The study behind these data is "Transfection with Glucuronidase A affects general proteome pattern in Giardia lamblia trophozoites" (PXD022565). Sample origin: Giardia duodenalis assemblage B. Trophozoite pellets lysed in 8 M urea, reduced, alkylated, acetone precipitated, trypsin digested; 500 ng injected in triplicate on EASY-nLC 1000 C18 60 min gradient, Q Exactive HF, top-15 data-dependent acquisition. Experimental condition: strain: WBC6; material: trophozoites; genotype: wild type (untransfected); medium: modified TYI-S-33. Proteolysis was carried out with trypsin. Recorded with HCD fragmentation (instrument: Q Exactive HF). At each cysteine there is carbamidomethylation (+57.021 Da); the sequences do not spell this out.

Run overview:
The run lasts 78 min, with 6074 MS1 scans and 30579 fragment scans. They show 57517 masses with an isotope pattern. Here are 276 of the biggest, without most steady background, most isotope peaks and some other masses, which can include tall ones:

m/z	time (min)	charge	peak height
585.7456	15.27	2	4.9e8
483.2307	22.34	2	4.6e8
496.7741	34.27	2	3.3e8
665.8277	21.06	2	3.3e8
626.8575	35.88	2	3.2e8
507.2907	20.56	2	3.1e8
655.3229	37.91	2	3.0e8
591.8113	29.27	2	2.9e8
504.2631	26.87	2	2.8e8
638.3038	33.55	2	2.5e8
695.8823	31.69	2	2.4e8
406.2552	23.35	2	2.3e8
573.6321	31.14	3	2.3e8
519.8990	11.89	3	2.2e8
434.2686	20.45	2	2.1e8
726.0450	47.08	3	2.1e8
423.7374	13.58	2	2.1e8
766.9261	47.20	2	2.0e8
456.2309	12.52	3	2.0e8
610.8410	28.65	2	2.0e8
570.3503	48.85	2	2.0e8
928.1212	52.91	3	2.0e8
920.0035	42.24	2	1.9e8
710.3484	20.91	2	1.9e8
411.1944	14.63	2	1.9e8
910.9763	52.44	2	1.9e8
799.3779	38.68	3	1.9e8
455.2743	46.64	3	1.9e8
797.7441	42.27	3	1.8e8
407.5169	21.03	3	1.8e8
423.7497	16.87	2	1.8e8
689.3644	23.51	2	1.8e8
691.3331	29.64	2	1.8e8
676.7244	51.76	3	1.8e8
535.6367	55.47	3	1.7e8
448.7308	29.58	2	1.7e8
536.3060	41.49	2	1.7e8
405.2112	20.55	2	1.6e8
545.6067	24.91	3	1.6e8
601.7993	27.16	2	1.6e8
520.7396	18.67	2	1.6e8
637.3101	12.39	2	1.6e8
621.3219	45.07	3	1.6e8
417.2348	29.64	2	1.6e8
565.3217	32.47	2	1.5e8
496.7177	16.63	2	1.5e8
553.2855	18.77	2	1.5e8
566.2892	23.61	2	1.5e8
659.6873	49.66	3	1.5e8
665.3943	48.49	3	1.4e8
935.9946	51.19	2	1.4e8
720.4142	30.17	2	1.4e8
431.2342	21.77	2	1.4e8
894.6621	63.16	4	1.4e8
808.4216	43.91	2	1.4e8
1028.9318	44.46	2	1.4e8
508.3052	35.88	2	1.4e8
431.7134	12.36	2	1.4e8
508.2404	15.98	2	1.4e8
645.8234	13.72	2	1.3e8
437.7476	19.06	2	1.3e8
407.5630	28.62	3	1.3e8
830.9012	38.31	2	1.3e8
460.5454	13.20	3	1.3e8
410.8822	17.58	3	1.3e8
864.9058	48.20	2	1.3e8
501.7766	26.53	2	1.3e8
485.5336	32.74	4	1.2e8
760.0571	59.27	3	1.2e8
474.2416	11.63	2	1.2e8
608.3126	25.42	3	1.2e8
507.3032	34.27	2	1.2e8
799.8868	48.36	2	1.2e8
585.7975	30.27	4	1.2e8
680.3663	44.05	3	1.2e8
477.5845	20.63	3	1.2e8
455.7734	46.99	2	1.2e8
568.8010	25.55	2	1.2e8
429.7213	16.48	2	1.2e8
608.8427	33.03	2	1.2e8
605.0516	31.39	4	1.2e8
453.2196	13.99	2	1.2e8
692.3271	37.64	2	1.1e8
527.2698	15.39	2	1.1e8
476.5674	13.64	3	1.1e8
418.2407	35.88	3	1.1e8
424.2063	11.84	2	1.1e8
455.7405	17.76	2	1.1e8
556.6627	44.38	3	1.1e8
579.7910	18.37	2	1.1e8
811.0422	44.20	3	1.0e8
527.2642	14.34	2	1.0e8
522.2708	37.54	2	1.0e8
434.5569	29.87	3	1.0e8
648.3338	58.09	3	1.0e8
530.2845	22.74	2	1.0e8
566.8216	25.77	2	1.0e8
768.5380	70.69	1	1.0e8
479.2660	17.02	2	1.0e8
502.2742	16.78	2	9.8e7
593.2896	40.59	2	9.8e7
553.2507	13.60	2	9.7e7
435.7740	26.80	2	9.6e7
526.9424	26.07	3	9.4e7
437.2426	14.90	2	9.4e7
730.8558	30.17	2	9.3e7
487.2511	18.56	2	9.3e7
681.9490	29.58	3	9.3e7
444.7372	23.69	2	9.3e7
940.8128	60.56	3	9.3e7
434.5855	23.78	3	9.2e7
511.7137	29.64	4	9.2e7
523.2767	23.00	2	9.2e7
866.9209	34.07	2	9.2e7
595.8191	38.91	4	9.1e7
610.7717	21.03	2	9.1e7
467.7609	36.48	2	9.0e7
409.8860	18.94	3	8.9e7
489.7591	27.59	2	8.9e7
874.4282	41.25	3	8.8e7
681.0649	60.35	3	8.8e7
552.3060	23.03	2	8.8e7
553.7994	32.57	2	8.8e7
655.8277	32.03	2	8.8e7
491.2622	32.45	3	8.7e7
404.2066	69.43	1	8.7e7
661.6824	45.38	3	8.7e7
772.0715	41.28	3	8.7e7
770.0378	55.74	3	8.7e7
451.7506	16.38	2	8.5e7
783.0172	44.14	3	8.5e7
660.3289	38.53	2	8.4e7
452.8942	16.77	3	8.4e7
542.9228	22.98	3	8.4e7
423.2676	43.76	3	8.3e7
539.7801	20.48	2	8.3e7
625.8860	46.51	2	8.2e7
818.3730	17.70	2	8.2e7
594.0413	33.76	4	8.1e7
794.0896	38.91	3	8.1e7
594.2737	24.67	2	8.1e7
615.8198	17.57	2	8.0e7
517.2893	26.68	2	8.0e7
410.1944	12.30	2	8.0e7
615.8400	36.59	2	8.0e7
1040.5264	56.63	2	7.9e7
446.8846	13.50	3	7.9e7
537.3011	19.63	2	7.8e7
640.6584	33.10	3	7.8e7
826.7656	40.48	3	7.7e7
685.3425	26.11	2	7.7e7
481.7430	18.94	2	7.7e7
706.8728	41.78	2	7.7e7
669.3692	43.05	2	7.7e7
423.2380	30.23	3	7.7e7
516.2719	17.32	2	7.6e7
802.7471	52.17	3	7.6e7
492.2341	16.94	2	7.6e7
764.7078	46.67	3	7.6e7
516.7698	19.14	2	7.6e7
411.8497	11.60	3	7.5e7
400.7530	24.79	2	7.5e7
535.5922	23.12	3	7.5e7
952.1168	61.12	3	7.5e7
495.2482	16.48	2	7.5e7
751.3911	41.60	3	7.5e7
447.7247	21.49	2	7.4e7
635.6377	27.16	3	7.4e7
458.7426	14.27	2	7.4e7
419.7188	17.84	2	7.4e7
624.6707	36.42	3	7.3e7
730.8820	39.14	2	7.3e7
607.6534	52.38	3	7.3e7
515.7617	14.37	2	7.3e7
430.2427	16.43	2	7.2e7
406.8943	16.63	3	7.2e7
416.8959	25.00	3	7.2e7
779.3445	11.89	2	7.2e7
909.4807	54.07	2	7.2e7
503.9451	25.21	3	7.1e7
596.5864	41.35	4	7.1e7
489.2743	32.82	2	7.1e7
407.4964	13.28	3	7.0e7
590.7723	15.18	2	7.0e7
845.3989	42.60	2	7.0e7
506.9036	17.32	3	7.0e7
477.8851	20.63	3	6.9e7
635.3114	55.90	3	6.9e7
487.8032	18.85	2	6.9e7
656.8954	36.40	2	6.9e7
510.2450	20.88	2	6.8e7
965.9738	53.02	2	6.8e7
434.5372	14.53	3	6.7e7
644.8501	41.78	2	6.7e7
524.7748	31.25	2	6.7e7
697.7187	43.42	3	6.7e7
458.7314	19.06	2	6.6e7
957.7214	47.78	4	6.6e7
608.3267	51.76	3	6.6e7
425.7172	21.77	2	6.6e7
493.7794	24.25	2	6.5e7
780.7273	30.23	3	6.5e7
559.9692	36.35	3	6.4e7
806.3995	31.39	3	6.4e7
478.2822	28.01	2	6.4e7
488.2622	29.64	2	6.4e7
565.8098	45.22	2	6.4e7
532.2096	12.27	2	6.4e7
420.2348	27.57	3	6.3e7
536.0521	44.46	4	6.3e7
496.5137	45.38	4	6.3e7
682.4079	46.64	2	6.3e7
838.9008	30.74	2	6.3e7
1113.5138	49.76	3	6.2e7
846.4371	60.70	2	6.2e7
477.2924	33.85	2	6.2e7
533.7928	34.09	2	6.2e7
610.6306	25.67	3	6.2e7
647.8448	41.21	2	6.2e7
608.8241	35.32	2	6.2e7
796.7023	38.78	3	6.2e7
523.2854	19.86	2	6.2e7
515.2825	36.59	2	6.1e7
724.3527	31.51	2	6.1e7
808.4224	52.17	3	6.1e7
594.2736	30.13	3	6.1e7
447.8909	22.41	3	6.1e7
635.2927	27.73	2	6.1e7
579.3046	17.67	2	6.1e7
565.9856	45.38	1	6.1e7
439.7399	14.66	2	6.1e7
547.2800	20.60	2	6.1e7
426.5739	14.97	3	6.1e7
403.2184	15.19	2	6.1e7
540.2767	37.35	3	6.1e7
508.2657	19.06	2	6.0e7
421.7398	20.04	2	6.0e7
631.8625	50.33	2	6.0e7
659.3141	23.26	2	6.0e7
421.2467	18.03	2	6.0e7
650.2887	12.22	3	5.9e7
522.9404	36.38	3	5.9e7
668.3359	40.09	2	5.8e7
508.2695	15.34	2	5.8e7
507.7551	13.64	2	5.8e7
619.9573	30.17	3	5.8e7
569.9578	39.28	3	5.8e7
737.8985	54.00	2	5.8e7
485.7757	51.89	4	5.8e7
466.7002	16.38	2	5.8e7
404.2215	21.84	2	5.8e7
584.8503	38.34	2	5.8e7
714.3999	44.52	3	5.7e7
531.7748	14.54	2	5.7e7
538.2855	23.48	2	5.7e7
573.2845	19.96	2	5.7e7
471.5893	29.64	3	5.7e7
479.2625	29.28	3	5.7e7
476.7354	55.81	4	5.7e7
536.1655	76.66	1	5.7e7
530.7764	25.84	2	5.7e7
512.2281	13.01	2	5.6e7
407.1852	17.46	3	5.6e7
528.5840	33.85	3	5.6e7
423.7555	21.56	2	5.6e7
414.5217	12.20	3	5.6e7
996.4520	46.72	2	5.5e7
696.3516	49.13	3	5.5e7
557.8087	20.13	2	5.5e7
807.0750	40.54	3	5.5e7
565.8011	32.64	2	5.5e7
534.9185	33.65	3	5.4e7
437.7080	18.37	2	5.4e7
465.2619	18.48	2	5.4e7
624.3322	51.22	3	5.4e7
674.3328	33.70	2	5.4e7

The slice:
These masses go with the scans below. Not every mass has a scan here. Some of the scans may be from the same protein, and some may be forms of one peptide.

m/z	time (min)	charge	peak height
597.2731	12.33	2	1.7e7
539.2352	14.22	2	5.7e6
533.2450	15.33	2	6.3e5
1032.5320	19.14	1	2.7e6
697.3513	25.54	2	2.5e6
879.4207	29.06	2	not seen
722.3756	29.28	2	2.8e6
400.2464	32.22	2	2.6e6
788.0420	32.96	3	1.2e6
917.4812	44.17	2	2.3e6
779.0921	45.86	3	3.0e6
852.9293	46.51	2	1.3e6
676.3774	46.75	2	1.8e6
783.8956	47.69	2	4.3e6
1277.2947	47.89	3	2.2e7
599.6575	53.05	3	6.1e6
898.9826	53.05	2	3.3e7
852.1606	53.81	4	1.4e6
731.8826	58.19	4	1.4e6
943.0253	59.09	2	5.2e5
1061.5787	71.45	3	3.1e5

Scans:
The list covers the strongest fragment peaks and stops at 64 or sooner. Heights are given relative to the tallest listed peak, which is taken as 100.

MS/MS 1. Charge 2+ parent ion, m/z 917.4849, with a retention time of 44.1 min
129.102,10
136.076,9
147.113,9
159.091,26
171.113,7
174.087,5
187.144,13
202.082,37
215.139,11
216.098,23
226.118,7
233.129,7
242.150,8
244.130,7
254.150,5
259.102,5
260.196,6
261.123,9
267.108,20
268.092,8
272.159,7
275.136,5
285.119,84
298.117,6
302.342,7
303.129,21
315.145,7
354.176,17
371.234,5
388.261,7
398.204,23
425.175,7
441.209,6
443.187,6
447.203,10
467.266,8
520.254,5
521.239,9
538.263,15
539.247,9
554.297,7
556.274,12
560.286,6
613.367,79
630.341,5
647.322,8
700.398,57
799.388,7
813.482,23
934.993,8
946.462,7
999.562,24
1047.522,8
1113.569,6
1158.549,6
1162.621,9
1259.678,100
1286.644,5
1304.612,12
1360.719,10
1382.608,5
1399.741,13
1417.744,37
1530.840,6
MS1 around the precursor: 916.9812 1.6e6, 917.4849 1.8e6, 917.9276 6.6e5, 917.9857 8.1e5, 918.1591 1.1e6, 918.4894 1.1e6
Sequence: NSTIGTPYWLSPQQIK picked at isotope +1 99%
Source protein: non-specific serine/threonine protein kinase (QR46_0089, A0A132P0T9)
Peak identities:
mz,ion
129.102,y1-H2O
136.076,Imm-Y
147.113,y1
159.091,Imm-W
171.113,int(IG)
174.087,a2
187.144,int(TI-CO)
202.082,b2
215.139,int(TI)
226.118,int(PQ)
233.129,int(PY-CO)
242.150,int(QI)
254.150,int(TIG-H2O)
260.196,y2
261.123,int(PY)
272.159,int(TIG)
275.136,a3
285.119,b3-H2O
303.129,b3
354.176,int(PQQ)
398.204,b4-H2O
441.209,int(SPQQ)
447.203,int(PYW)
556.274,b6-H2O
560.286,int(PYWL)
613.367,y5
630.341,y10 2+
647.322,int(PYWLS)
700.398,y6
813.482,y7
999.562,y8
1162.621,y9
1259.678,y10
1360.719,y11
1399.741,y12-H2O
1417.744,y12
1530.840,y13

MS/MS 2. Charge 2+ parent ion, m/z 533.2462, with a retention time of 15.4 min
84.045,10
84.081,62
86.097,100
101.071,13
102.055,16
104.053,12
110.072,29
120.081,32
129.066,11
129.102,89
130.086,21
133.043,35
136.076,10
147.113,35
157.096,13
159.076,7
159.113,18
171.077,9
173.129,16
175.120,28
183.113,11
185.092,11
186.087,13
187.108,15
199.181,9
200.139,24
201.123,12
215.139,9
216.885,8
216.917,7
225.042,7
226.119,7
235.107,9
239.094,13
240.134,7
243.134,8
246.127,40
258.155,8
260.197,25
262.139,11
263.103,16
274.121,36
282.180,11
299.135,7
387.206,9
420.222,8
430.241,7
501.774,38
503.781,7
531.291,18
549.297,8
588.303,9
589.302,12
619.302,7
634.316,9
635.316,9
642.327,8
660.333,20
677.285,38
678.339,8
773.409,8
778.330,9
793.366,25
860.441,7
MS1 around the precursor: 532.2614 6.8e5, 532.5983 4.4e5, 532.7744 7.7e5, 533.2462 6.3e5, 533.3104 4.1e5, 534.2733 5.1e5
Sequence: FDSPSAANEK 90%
Peak identities:
mz,ion
84.045,Imm-E-H2O
84.081,Imm-K-NH3
102.055,Imm-E
120.081,Imm-F
129.102,y1-H2O
130.086,y1-NH3
147.113,y1
235.107,a2
263.103,b2
619.302,y6

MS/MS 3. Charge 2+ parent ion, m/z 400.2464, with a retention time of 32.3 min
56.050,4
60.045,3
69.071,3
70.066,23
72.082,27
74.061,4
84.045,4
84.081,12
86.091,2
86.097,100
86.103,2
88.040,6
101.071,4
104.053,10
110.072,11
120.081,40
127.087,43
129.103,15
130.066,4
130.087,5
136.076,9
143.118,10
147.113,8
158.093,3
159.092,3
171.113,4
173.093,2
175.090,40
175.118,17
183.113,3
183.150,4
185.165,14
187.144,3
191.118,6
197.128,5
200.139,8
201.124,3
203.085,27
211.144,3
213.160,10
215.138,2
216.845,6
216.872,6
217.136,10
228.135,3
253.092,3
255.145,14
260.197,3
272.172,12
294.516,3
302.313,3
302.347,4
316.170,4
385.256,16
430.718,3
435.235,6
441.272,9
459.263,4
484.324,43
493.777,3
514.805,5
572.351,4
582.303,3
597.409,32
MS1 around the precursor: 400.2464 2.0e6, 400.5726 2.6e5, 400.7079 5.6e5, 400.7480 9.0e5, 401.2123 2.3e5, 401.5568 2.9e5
Sequence: AMIVIPR 99%
Source protein: non-specific serine/threonine protein kinase (QR46_0089, A0A132P0T9)
Peak identities:
mz,ion
70.066,Imm-P
72.082,Imm-V
86.097,Imm-L/I
104.053,Imm-M
158.093,y1-NH3
175.090,a2
175.118,y1
183.150,int(IP-CO)
185.165,int(IV-CO)
203.085,b2
211.144,int(IP)
213.160,int(IV)
255.145,y2-NH3
272.172,y2
316.170,b3
385.256,y3
484.324,y4
597.409,y5

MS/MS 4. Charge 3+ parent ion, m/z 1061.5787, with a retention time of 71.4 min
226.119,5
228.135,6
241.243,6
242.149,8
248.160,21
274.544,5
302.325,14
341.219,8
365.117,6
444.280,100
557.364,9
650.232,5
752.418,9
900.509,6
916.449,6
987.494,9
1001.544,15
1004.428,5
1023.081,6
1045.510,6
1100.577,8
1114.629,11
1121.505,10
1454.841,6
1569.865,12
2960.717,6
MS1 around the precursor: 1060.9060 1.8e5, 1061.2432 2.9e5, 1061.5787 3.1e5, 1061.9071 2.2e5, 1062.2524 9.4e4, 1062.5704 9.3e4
Sequence: SQM[Oxidation]STDTVTAVIQFSLVQLLTDDLLPVTK picked at isotope +3 85%
Peak identities:
mz,ion
228.135,int(VQ)
242.149,int(IQ)
248.160,y2
341.219,int(VIQ)
444.280,y4
557.364,y5
900.509,y8
1001.544,y9
1114.629,y10
1454.841,y13

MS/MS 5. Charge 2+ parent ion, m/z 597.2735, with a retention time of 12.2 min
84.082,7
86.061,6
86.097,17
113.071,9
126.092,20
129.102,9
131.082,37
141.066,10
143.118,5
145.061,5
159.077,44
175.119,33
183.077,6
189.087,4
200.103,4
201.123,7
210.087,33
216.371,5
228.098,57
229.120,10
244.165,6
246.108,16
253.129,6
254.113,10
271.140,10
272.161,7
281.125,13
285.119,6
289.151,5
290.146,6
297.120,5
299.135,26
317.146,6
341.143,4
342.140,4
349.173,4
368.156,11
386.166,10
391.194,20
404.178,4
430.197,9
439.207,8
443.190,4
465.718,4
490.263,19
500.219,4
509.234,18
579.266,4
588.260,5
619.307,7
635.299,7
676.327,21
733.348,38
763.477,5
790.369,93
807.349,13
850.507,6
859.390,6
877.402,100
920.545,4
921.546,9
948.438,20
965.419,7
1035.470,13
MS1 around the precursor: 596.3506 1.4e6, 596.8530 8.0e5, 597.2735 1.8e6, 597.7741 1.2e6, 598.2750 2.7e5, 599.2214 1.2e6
Sequence: GTSASGGGEVTDR 99%
Peak identities:
mz,ion
131.082,a2
141.066,b2-H2O
145.061,int(SG)
159.077,b2
175.119,y1
189.087,int(TS)
201.123,int(VT)
228.098,b3-H2O
229.120,int(EV)
246.108,b3
289.151,a4
290.146,y2
299.135,b4-H2O
317.146,b4
386.166,b5-H2O
391.194,y3
404.178,b5
430.197,y9-H2O 2+
439.207,y9 2+
443.190,b6-H2O
465.718,y10-H2O 2+
490.263,y4
509.234,y11-H2O 2+
619.307,y5
676.327,y6
733.348,y7
790.369,y8
859.390,y9-H2O
877.402,y9
948.438,y10
1035.470,y11

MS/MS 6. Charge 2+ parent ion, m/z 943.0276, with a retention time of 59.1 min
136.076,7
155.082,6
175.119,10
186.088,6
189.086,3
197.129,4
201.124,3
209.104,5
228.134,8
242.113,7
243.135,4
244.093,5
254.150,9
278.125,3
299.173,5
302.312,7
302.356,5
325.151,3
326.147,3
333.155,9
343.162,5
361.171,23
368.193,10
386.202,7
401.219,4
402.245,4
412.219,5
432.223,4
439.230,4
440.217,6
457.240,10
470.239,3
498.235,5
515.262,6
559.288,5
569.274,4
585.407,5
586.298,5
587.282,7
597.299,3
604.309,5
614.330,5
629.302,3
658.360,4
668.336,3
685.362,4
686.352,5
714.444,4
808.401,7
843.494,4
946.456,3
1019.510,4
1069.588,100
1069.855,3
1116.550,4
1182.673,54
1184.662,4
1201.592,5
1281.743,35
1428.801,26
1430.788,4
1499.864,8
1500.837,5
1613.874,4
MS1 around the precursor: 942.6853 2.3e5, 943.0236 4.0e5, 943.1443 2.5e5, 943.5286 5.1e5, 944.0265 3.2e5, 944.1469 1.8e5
Sequence: ASLNAFVLPEEEALLLR 99%
Peak identities:
mz,ion
175.119,y1
186.088,int(NA)
201.124,int(SL)
228.134,int(LN)
254.150,b3-H2O
299.173,int(LNA)
333.155,int(NAF)
368.193,b4-H2O
386.202,b4
432.223,int(NAFV)
439.230,b5-H2O
440.217,b5-NH3
457.240,b5
585.407,y5
586.298,b6-H2O
587.282,b6-NH3
604.309,b6
685.362,b7-H2O
686.352,b7-NH3
714.444,y6
843.494,y7
1069.588,y9
1182.673,y10
1281.743,y11
1428.801,y12
1499.864,y13
1613.874,y14

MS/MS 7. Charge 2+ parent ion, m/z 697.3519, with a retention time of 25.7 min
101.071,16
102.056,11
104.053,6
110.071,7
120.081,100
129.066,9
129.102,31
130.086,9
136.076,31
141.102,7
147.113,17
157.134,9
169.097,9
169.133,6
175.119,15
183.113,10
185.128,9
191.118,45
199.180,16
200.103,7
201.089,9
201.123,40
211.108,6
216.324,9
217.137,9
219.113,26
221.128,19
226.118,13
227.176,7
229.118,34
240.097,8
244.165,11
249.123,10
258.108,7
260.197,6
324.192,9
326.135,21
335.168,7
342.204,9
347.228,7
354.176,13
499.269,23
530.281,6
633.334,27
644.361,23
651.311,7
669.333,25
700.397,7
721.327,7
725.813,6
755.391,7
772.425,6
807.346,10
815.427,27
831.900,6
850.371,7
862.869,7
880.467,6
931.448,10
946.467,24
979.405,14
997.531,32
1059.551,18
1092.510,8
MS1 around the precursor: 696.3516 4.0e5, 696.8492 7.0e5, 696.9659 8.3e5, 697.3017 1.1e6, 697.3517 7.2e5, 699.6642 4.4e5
Sequence: [Acetyl]-ADPAPQQPAELSK 98%
Peak identities:
mz,ion
101.071,Imm-Q
102.056,Imm-E
129.102,y1-H2O
130.086,y1-NH3
147.113,y1
201.089,a2
326.135,b3
347.228,y3
499.269,y9 2+
530.281,y5-NH3
644.361,y6
755.391,y7-NH3
772.425,y7
997.531,y9

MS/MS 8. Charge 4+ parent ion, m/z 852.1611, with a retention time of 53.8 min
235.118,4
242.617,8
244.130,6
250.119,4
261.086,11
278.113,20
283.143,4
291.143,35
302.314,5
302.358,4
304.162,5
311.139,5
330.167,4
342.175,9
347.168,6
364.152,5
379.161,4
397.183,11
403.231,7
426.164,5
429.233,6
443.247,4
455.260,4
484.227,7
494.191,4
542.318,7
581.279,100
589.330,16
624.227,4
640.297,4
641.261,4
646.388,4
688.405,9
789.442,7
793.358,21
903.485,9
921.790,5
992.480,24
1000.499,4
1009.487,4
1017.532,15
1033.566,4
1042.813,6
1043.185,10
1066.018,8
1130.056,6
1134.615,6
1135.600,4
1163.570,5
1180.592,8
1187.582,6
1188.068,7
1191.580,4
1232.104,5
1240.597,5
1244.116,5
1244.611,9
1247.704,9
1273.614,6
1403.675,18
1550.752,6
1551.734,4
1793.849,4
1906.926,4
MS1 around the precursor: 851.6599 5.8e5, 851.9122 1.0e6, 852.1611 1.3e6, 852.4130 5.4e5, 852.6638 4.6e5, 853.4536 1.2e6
Sequence: YNTDFYILDKFPLNARPFYTMPDPHDGR picked at isotope +2 99%
Peak identities:
mz,ion
235.118,int(PH)
242.617,y4 2+
244.130,int(DK)
250.119,a2
261.086,b2-NH3
278.113,b2
283.143,int(FY-CO)
291.143,y5 2+
311.139,int(FY)
347.168,y3
364.152,int(TDF)
379.161,b3
397.183,y7 2+
426.164,int(DFY)
484.227,y4
494.191,b4
581.279,y5
624.227,b5-NH3
641.261,b5
793.358,y7
921.790,y23 3+
992.480,y17 2+
1066.018,y18 2+
1130.056,y19 2+
1187.582,y20 2+
1232.104,b20-NH3 2+
1244.116,y21 2+
1244.611,y21 2+ iso1
1273.614,b10

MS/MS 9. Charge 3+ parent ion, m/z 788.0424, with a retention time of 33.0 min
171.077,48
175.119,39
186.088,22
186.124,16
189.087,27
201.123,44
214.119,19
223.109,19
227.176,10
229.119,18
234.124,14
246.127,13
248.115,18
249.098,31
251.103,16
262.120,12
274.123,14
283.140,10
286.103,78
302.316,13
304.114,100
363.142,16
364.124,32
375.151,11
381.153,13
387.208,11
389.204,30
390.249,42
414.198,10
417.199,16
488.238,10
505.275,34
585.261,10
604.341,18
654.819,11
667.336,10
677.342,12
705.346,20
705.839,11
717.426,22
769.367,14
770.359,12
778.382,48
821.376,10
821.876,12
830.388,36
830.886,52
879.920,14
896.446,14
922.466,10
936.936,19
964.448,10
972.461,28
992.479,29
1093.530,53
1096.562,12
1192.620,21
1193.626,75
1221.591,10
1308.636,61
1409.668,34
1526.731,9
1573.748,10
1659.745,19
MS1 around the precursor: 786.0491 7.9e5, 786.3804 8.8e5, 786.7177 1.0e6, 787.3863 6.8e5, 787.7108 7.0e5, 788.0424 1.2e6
Sequence: STDIANVSYTSQTCDLVDSKR picked at isotope +2 99%
Peak identities:
mz,ion
171.077,b2-H2O
175.119,y1
186.088,int(AN)
186.124,int(NV-CO)
189.087,b2
201.123,int(DI-CO)
214.119,int(NV)
223.109,int(SY-CO)
229.119,int(DI)
251.103,int(SY)
286.103,b3-H2O
304.114,b3
389.204,a4
390.249,y3
414.198,int(DIAN)
417.199,b4
488.238,b5
505.275,y4
604.341,y5
654.819,y11 2+
705.346,y12 2+
717.426,y6
821.376,y14-H2O 2+
821.876,y14-NH3 2+
830.388,y14 2+
830.886,y14 2+ iso1
879.920,y15 2+
936.936,y16 2+
972.461,y17 2+
992.479,y8
1093.530,y9
1221.591,y10
1308.636,y11
1409.668,y12

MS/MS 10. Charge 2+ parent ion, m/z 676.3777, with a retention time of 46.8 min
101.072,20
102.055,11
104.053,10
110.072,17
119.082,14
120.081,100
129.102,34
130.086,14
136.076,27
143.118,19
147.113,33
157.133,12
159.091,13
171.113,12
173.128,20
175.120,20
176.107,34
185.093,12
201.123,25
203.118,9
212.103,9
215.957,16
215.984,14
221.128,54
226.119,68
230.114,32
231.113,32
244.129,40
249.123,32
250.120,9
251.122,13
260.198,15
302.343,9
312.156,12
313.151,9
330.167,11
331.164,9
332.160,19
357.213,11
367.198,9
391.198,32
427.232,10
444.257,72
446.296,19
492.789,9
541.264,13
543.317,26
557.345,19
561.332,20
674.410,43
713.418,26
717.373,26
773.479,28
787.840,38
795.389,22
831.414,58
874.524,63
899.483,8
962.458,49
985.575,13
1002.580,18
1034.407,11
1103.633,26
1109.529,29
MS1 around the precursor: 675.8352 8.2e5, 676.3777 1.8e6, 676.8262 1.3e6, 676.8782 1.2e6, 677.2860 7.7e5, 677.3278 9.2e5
Sequence: FTTQTVLDSVLK 99%
Peak identities:
mz,ion
101.072,Imm-Q
120.081,Imm-F
129.102,y1-H2O
130.086,y1-NH3
147.113,y1
221.128,a2
231.113,b2-H2O
249.123,b2
260.198,y2
313.151,int(TTQ-H2O)
331.164,int(TTQ)
332.160,b3-H2O
446.296,y4
492.789,y9-H2O 2+
543.317,y5-H2O
561.332,y5
674.410,y6
773.479,y7
874.524,y8
1002.580,y9
1103.633,y10

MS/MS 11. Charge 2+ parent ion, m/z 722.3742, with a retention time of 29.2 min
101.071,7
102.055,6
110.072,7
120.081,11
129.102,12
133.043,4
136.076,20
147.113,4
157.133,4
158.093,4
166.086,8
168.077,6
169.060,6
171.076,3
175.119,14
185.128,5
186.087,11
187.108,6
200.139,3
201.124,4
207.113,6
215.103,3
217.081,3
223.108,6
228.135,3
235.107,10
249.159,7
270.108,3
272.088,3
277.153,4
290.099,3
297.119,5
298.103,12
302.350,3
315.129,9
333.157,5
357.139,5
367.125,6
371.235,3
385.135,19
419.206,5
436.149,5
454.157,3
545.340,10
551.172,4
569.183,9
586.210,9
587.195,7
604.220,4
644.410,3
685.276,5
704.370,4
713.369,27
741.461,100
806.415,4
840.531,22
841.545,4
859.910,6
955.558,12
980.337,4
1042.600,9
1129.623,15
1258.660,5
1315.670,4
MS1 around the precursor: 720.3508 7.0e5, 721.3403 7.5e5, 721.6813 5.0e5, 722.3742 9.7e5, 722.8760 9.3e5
Sequence: QGESSDVPVGTIVR 99%
Source protein: non-specific serine/threonine protein kinase (QR46_0089, A0A132P0T9)
Peak identities:
mz,ion
101.071,a1
102.055,Imm-E
158.093,a2
168.077,b2-H2O
169.060,b2-NH3
175.119,y1
186.087,b2
187.108,int(DV-CO)
215.103,int(DV)
217.081,int(ES)
272.088,int(SSD-H2O)
290.099,int(SSD)
297.119,b3-H2O
298.103,b3-NH3
315.129,b3
371.235,y7 2+
385.135,b4-NH3
545.340,y5
586.210,b6-H2O
587.195,b6-NH3
604.220,b6
644.410,y6
685.276,b7-H2O
713.369,precursor-H2O 2+
741.461,y7
840.531,y8
955.558,y9
1129.623,y11
1258.660,y12

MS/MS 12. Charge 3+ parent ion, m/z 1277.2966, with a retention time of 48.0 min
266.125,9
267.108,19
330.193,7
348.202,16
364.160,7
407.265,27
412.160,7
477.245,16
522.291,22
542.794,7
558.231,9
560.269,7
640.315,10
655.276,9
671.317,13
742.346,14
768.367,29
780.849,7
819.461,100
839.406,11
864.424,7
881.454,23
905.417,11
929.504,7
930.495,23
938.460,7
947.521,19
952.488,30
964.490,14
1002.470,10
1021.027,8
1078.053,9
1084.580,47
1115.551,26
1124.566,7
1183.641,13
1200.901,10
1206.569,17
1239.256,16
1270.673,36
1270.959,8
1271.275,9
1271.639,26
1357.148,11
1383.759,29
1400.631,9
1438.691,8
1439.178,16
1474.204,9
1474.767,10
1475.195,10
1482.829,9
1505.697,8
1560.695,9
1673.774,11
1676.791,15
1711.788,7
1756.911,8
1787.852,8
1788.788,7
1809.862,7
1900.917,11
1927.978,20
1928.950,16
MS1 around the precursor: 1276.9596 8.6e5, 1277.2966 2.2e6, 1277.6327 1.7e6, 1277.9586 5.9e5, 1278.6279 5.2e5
Sequence: not identified
Several fragments fit a peptide of similar m/z: IPHEYQLAYGCNNLNLGNNCVLSVHQPTVDFIK, 3+, precursor 1276.63. Ions: b3 348.202, y3 407.265, b4 477.245, y4 522.291, b6 768.367, y7 819.461, b7 881.454, y8 947.521, b8 952.488, y9 1084.580, b9 1115.551, y10 1183.641, y11 1270.673, y12 1383.759, y13 1482.829, b13 1560.695, b14 1673.774, y15 1756.911, y17 1927.978

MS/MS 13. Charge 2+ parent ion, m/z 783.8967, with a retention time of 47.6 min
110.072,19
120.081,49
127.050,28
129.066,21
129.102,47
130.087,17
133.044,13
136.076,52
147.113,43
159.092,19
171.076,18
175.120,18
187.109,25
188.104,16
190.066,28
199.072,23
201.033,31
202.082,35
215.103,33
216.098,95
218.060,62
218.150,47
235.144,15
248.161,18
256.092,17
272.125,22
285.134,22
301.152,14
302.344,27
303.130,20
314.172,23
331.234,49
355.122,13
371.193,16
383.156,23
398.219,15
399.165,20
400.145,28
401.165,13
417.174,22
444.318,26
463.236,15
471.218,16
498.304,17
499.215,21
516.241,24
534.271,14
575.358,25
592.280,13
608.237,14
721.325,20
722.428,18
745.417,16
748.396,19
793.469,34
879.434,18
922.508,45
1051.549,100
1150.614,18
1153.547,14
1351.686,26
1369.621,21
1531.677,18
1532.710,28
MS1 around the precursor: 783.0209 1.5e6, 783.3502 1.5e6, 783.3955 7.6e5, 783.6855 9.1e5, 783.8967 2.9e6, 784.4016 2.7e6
Sequence: TNSNVEEAFMIIAK 99%
Peak identities:
mz,ion
120.081,Imm-F
129.102,y1-H2O
130.087,y1-NH3
147.113,y1
188.104,a2
199.072,b2-NH3
202.082,int(NS)
216.098,b2
218.150,y2
301.152,int(SNV)
303.130,b3
331.234,y3
399.165,b4-H2O
400.145,b4-NH3
417.174,b4
444.318,y4
463.236,int(AFMI)
499.215,b5-NH3
516.241,b5
575.358,y5
722.428,y6
793.469,y7
922.508,y8
1051.549,y9
1150.614,y10
1351.686,y12

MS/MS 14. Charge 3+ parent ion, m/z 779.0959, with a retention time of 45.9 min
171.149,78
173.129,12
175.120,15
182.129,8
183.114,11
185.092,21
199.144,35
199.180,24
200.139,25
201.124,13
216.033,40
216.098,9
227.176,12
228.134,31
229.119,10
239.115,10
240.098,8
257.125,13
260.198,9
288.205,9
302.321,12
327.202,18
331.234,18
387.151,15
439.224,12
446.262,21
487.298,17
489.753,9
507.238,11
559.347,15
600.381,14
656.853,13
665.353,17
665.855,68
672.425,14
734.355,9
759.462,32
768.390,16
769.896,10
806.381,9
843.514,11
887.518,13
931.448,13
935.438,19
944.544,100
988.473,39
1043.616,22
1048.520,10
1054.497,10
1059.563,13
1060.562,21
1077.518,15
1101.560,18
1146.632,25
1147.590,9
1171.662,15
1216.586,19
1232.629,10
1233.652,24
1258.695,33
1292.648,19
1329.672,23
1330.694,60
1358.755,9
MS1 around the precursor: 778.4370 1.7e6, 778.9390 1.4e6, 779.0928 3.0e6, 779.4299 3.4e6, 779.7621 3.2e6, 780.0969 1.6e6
Sequence: VVQQGVEHTVSGAVGQSLLDAIK 99%
Peak identities:
mz,ion
171.149,a2
199.144,b2
216.098,int(SGA)
228.134,int(GAV)
260.198,y2
327.202,b3
331.234,y3
439.224,b8 2+
446.262,y4
489.753,b9 2+
559.347,y5
672.425,y6
759.462,y7
887.518,y8
944.544,y9
1043.616,y10
1059.563,b10-H2O
1060.562,b10-NH3
1147.590,b11-NH3
1171.662,y12
1258.695,y13
1292.648,b13

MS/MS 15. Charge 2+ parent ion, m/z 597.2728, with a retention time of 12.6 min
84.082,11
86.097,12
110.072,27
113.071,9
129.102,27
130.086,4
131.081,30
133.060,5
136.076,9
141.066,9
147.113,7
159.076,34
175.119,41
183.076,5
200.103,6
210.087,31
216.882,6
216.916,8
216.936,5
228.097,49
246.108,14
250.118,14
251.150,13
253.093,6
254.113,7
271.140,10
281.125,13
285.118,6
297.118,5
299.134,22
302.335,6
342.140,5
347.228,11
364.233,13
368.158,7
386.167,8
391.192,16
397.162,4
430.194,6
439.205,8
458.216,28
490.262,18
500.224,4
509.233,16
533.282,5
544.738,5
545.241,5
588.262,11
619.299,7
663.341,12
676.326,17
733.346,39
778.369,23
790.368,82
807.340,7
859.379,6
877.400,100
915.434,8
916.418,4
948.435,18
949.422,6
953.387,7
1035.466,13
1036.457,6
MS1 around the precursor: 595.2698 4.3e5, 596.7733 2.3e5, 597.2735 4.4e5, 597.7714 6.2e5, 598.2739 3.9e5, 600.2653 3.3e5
The same precursor as scan 5 and at about the same time. The peaks in common include scan 5's y5, y6, y7, y8, y9, y9 2+, y10 and y11.
Sequence: GTSASGGGEVTDR 99%
Peak identities:
mz,ion
131.081,a2
141.066,b2-H2O
159.076,b2
175.119,y1
228.097,b3-H2O
246.108,b3
299.134,b4-H2O
386.167,b5-H2O
391.192,y3
430.194,y9-H2O 2+
439.205,y9 2+
490.262,y4
509.233,y11-H2O 2+
588.262,precursor-H2O 2+
619.299,y5
676.326,y6
733.346,y7
790.368,y8
877.400,y9
948.435,y10
1035.466,y11

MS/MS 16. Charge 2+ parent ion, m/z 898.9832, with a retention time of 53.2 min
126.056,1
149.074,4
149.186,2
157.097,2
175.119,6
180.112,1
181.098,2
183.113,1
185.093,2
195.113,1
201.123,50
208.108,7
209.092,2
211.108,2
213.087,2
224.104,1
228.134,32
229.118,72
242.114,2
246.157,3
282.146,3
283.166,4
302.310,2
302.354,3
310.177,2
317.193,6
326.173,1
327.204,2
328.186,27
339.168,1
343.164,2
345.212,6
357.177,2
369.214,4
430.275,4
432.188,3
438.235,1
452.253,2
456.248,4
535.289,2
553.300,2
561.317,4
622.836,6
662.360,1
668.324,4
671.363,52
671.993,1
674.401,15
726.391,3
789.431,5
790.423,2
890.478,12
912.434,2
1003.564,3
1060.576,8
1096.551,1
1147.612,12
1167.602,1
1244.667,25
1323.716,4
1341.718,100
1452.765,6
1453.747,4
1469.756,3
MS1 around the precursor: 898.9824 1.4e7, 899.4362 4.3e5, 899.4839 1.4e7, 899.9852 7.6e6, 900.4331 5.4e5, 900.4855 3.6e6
Sequence: DIVQPPSGLTDLMIAAR 99%
Peak identities:
mz,ion
157.097,int(PS-CO)
175.119,y1
185.093,int(PS)
195.113,int(PP)
201.123,a2
211.108,b2-H2O
224.104,int(PSG-H2O)
228.134,int(VQ)
229.118,b2
242.114,int(PSG)
246.157,y2
282.146,int(PPS)
310.177,b3-H2O
317.193,y3
328.186,b3
339.168,int(PPSG)
430.275,y4
438.235,b4-H2O
452.253,int(PPSGL)
456.248,b4
535.289,b5-H2O
553.300,b5
561.317,y5
622.836,y12 2+
662.360,y13-H2O 2+
671.363,y13 2+
674.401,y6
726.391,y14-H2O 2+
789.431,y7
890.478,y8
1003.564,y9
1060.576,y10
1147.612,y11
1244.667,y12
1323.716,y13-H2O
1341.718,y13

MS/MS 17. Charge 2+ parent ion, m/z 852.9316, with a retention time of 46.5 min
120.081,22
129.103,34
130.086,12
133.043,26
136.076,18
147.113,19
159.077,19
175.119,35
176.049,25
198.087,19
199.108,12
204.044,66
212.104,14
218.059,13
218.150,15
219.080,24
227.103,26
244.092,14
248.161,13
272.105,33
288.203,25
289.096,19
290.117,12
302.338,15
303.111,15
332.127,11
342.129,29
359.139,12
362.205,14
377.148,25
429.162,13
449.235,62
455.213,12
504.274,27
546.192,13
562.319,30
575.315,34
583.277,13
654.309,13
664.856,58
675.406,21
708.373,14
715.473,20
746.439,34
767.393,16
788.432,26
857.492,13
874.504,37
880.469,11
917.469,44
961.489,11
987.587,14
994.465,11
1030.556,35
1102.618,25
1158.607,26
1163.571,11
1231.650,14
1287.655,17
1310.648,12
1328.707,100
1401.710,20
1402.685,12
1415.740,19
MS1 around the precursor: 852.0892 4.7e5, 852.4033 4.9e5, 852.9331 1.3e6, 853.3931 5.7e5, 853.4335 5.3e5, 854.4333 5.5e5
Sequence: ASMSPEDIQALISNTK 99%
Peak identities:
mz,ion
129.103,y1-H2O
130.086,y1-NH3
147.113,y1
159.077,b2
199.108,int(PE-CO)
219.080,int(SM)
227.103,int(PE)
248.161,y2
272.105,b3-H2O
290.117,b3
342.129,int(PED)
359.139,b4-H2O
362.205,y3
377.148,b4
429.162,int(SPED)
449.235,y4
455.213,int(PEDI)
562.319,y5
583.277,int(PEDIQ)
654.309,int(PEDIQA)
664.856,y12 2+
675.406,y6
708.373,y13 2+
746.439,y7
874.504,y8
987.587,y9
1102.618,y10
1231.650,y11
1328.707,y12
1415.740,y13

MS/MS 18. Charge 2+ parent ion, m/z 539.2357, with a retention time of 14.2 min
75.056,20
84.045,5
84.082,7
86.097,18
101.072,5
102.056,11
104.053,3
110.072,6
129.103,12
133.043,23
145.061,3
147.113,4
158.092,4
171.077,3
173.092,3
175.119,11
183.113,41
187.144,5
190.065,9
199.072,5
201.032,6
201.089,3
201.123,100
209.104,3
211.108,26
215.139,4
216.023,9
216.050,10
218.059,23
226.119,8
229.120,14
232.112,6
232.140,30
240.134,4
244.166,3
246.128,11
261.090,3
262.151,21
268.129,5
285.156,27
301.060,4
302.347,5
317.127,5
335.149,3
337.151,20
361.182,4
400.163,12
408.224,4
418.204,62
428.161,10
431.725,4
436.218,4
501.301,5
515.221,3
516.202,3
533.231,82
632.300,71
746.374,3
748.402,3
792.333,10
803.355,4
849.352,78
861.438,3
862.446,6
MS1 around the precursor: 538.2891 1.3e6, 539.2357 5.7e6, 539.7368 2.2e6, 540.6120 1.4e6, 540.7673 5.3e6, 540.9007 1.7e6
Sequence: EVGCVDGEGR 99%
Peak identities:
mz,ion
84.045,Imm-E-H2O
102.056,a1
133.043,Imm-C(cam)
158.092,y1-NH3
175.119,y1
190.065,int(GC-CO)
201.123,a2
211.108,b2-H2O
218.059,int(GC)
229.120,b2
232.140,y2
268.129,b3-H2O
317.127,int(VGC)
361.182,y3
418.204,y4
428.161,b4-H2O
515.221,y5-H2O
516.202,y5-NH3
533.231,y5
632.300,y6
792.333,y7
849.352,y8

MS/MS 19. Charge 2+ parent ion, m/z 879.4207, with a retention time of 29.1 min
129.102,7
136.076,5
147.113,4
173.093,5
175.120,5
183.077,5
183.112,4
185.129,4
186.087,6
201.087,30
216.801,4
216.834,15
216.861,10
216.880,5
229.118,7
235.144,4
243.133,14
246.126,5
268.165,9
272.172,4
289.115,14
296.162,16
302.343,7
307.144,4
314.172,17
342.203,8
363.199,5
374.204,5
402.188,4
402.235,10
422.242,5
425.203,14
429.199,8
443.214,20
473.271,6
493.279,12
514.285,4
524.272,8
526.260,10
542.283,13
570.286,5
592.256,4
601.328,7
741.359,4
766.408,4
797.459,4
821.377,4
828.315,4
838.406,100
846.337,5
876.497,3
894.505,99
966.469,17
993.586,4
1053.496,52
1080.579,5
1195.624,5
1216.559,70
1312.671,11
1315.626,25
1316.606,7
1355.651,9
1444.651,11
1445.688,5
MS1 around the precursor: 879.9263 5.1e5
Sequence: EAIEVYSQPSQYSTR 99%
Peak identities:
mz,ion
136.076,Imm-Y
173.093,a2
175.120,y1
183.077,b2-H2O
185.129,int(AI)
201.087,b2
229.118,int(EV)
243.133,int(IE)
296.162,b3-H2O
314.172,b3
342.203,int(IEV)
363.199,y3
425.203,b4-H2O
443.214,b4
514.285,a5
524.272,b5-H2O
526.260,y4
542.283,b5
741.359,y6
821.377,y7-NH3
838.406,y7
966.469,y8
1053.496,y9
1216.559,y10
1315.626,y11

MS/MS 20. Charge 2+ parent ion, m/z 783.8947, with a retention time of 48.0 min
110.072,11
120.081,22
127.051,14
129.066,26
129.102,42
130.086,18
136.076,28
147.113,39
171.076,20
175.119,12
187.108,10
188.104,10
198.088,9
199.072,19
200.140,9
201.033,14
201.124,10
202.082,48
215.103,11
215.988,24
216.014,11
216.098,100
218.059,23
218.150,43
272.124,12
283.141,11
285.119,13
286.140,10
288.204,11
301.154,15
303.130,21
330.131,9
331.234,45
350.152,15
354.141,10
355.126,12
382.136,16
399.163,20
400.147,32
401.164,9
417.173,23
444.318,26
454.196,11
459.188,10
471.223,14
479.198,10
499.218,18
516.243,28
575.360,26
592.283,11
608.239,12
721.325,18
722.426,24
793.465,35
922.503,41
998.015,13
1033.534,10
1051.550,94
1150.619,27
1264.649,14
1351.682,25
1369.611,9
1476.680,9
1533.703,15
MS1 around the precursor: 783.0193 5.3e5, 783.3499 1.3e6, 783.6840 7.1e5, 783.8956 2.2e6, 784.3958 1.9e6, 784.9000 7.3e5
The same precursor as scan 13 and at about the same time. Recurring here: that scan's y4, y5, y6, y7, y8, y9, y10 and y12.
Sequence: TNSNVEEAFMIIAK 99%
Peak identities:
mz,ion
120.081,Imm-F
129.102,y1-H2O
130.086,y1-NH3
147.113,y1
188.104,a2
198.088,b2-H2O
199.072,b2-NH3
200.140,y2-H2O
201.124,y2-NH3
202.082,int(NS)
216.098,b2
218.150,y2
285.119,b3-H2O
303.130,b3
330.131,int(EEA)
331.234,y3
350.152,int(AFM)
399.163,b4-H2O
400.147,b4-NH3
417.173,b4
444.318,y4
479.198,int(EAFM)
499.218,b5-NH3
516.243,b5
575.360,y5
722.426,y6
793.465,y7
922.503,y8
1033.534,y9-H2O
1051.550,y9
1150.619,y10
1351.682,y12

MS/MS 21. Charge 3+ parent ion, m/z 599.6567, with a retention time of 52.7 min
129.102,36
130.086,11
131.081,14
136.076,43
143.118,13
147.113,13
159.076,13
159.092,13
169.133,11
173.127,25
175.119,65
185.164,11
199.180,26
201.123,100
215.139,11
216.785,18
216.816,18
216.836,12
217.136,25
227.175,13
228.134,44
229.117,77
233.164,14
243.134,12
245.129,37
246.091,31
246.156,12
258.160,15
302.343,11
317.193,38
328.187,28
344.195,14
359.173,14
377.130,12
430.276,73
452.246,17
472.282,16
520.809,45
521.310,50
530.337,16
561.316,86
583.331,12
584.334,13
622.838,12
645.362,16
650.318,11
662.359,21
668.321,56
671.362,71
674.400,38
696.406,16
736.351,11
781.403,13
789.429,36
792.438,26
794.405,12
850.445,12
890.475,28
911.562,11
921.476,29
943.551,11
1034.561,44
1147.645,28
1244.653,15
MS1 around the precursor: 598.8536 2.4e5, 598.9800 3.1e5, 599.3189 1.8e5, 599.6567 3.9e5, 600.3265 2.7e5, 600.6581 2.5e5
Same neutral mass as scan 16, in a different charge state. Shared peaks include that scan's y3, y4, y5, y6, y7, y8, y12 2+ and y13 2+.
Sequence: DIVQPPSGLTDLMIAAR 99%
Peak identities:
mz,ion
175.119,y1
201.123,a2
215.139,int(LT)
217.136,int(LM-CO)
228.134,int(VQ)
229.117,b2
245.129,int(LM)
246.156,y2
317.193,y3
328.187,b3
430.276,y4
452.246,int(PPSGL)
561.316,y5
622.838,y12 2+
662.359,y13-H2O 2+
671.362,y13 2+
674.400,y6
789.429,y7
794.405,b8
890.475,y8

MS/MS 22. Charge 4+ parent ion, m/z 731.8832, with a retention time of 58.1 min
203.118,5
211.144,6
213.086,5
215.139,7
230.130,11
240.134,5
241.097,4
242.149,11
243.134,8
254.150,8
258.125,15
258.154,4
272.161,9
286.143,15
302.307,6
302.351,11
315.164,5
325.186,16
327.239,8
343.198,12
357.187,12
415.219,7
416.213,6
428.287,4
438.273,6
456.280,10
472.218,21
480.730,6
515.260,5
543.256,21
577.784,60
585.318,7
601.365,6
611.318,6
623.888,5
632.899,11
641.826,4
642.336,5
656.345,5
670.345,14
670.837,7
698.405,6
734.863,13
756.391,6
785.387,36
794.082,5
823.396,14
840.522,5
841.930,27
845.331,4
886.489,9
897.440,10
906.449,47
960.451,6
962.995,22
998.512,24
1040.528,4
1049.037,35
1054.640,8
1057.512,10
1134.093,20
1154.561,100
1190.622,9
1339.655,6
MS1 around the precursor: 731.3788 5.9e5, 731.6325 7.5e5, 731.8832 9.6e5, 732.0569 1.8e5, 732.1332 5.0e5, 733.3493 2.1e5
Sequence: ADVWALGITAIELTEGKPPHSELTSMR picked at isotope +2 99%
Source protein: non-specific serine/threonine protein kinase (QR46_0089, A0A132P0T9)
Peak identities:
mz,ion
215.139,int(IT)
230.130,int(WA-CO)
242.149,int(ALG)
243.134,int(IE)
254.150,int(GIT-H2O)
258.125,int(WA)
272.161,int(GIT)
286.143,b3
315.164,int(EGK)
343.198,int(GITA)
415.219,int(TAIE)
416.213,int(TEGK)
472.218,b4
480.730,y8 2+
515.260,a5
543.256,b5
577.784,y10 2+
641.826,y11 2+
642.336,y17 3+
656.345,b6
670.345,y12 2+
734.863,y13 2+
756.391,y21 3+
785.387,y14 2+
794.082,y22 3+
823.396,y7
841.930,y15 2+
897.440,y16-H2O 2+
906.449,y16 2+
960.451,y8
962.995,y17 2+
998.512,b10
1040.528,y19-NH3 2+
1049.037,y19 2+
1057.512,y9
1134.093,y21 2+
1154.561,y10
1190.622,y22 2+
1339.655,y12

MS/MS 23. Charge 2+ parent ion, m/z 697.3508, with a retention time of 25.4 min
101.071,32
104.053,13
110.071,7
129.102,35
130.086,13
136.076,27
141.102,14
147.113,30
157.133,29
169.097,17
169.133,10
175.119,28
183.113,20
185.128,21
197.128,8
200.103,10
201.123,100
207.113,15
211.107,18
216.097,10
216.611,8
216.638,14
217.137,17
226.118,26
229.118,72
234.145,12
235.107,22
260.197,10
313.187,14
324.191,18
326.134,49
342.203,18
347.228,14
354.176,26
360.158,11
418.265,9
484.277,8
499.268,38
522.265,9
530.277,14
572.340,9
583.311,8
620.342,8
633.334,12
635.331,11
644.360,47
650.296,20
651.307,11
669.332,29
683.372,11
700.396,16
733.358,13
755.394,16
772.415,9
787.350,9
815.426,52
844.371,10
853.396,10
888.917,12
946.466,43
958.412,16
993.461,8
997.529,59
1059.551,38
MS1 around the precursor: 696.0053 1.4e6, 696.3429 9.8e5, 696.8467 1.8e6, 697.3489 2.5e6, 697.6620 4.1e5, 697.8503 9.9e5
The same precursor as scan 7 and at about the same time. Recurring here: scan 7's b3, y1, y3, y6, y7, y9 and y9 2+.
Sequence: [Acetyl]-ADPAPQQPAELSK 99%
Peak identities:
mz,ion
101.071,Imm-Q
129.102,y1-H2O
130.086,y1-NH3
147.113,y1
234.145,y2
326.134,b3
347.228,y3
354.176,int(PQQ)
499.268,y9 2+
522.265,int(PAPQQ)
530.277,y5-NH3
583.311,y11 2+
644.360,y6
651.307,int(PQQPAE)
755.394,y7-NH3
772.415,y7
997.529,y9

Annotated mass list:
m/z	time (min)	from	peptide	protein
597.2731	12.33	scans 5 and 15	GTSASGGGEVTDR	-
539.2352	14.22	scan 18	EVGCVDGEGR	-
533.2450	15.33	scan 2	FDSPSAANEK	-
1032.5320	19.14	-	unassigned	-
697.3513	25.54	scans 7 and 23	[Acetyl]-ADPAPQQPAELSK	-
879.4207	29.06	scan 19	EAIEVYSQPSQYSTR	-
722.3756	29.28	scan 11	QGESSDVPVGTIVR	non-specific serine/threonine protein kinase (A0A132P0T9)
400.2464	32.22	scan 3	AMIVIPR	non-specific serine/threonine protein kinase (A0A132P0T9)
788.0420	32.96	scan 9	STDIANVSYTSQTCDLVDSKR picked at isotope +2	-
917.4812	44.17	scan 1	NSTIGTPYWLSPQQIK picked at isotope +1	non-specific serine/threonine protein kinase (A0A132P0T9)
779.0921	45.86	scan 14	VVQQGVEHTVSGAVGQSLLDAIK	-
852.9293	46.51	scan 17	ASMSPEDIQALISNTK	-
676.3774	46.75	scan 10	FTTQTVLDSVLK	-
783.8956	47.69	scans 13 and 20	TNSNVEEAFMIIAK	-
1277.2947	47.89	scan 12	unassigned	-
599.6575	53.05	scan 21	DIVQPPSGLTDLMIAAR	-
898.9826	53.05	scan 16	DIVQPPSGLTDLMIAAR	-
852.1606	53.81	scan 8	YNTDFYILDKFPLNARPFYTMPDPHDGR picked at isotope +2	-
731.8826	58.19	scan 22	ADVWALGITAIELTEGKPPHSELTSMR picked at isotope +2	non-specific serine/threonine protein kinase (A0A132P0T9)
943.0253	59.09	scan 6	ASLNAFVLPEEEALLLR	-
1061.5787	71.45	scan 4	SQM[Oxidation]STDTVTAVIQFSLVQLLTDDLLPVTK picked at isotope +3	-

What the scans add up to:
- Scans 1, 3, 11 and 22: 4 peptides of non-specific serine/threonine protein kinase (QR46_0089, A0A132P0T9). These scans cover residues 176-191, 199-232 and 365-378 of its 533 residues.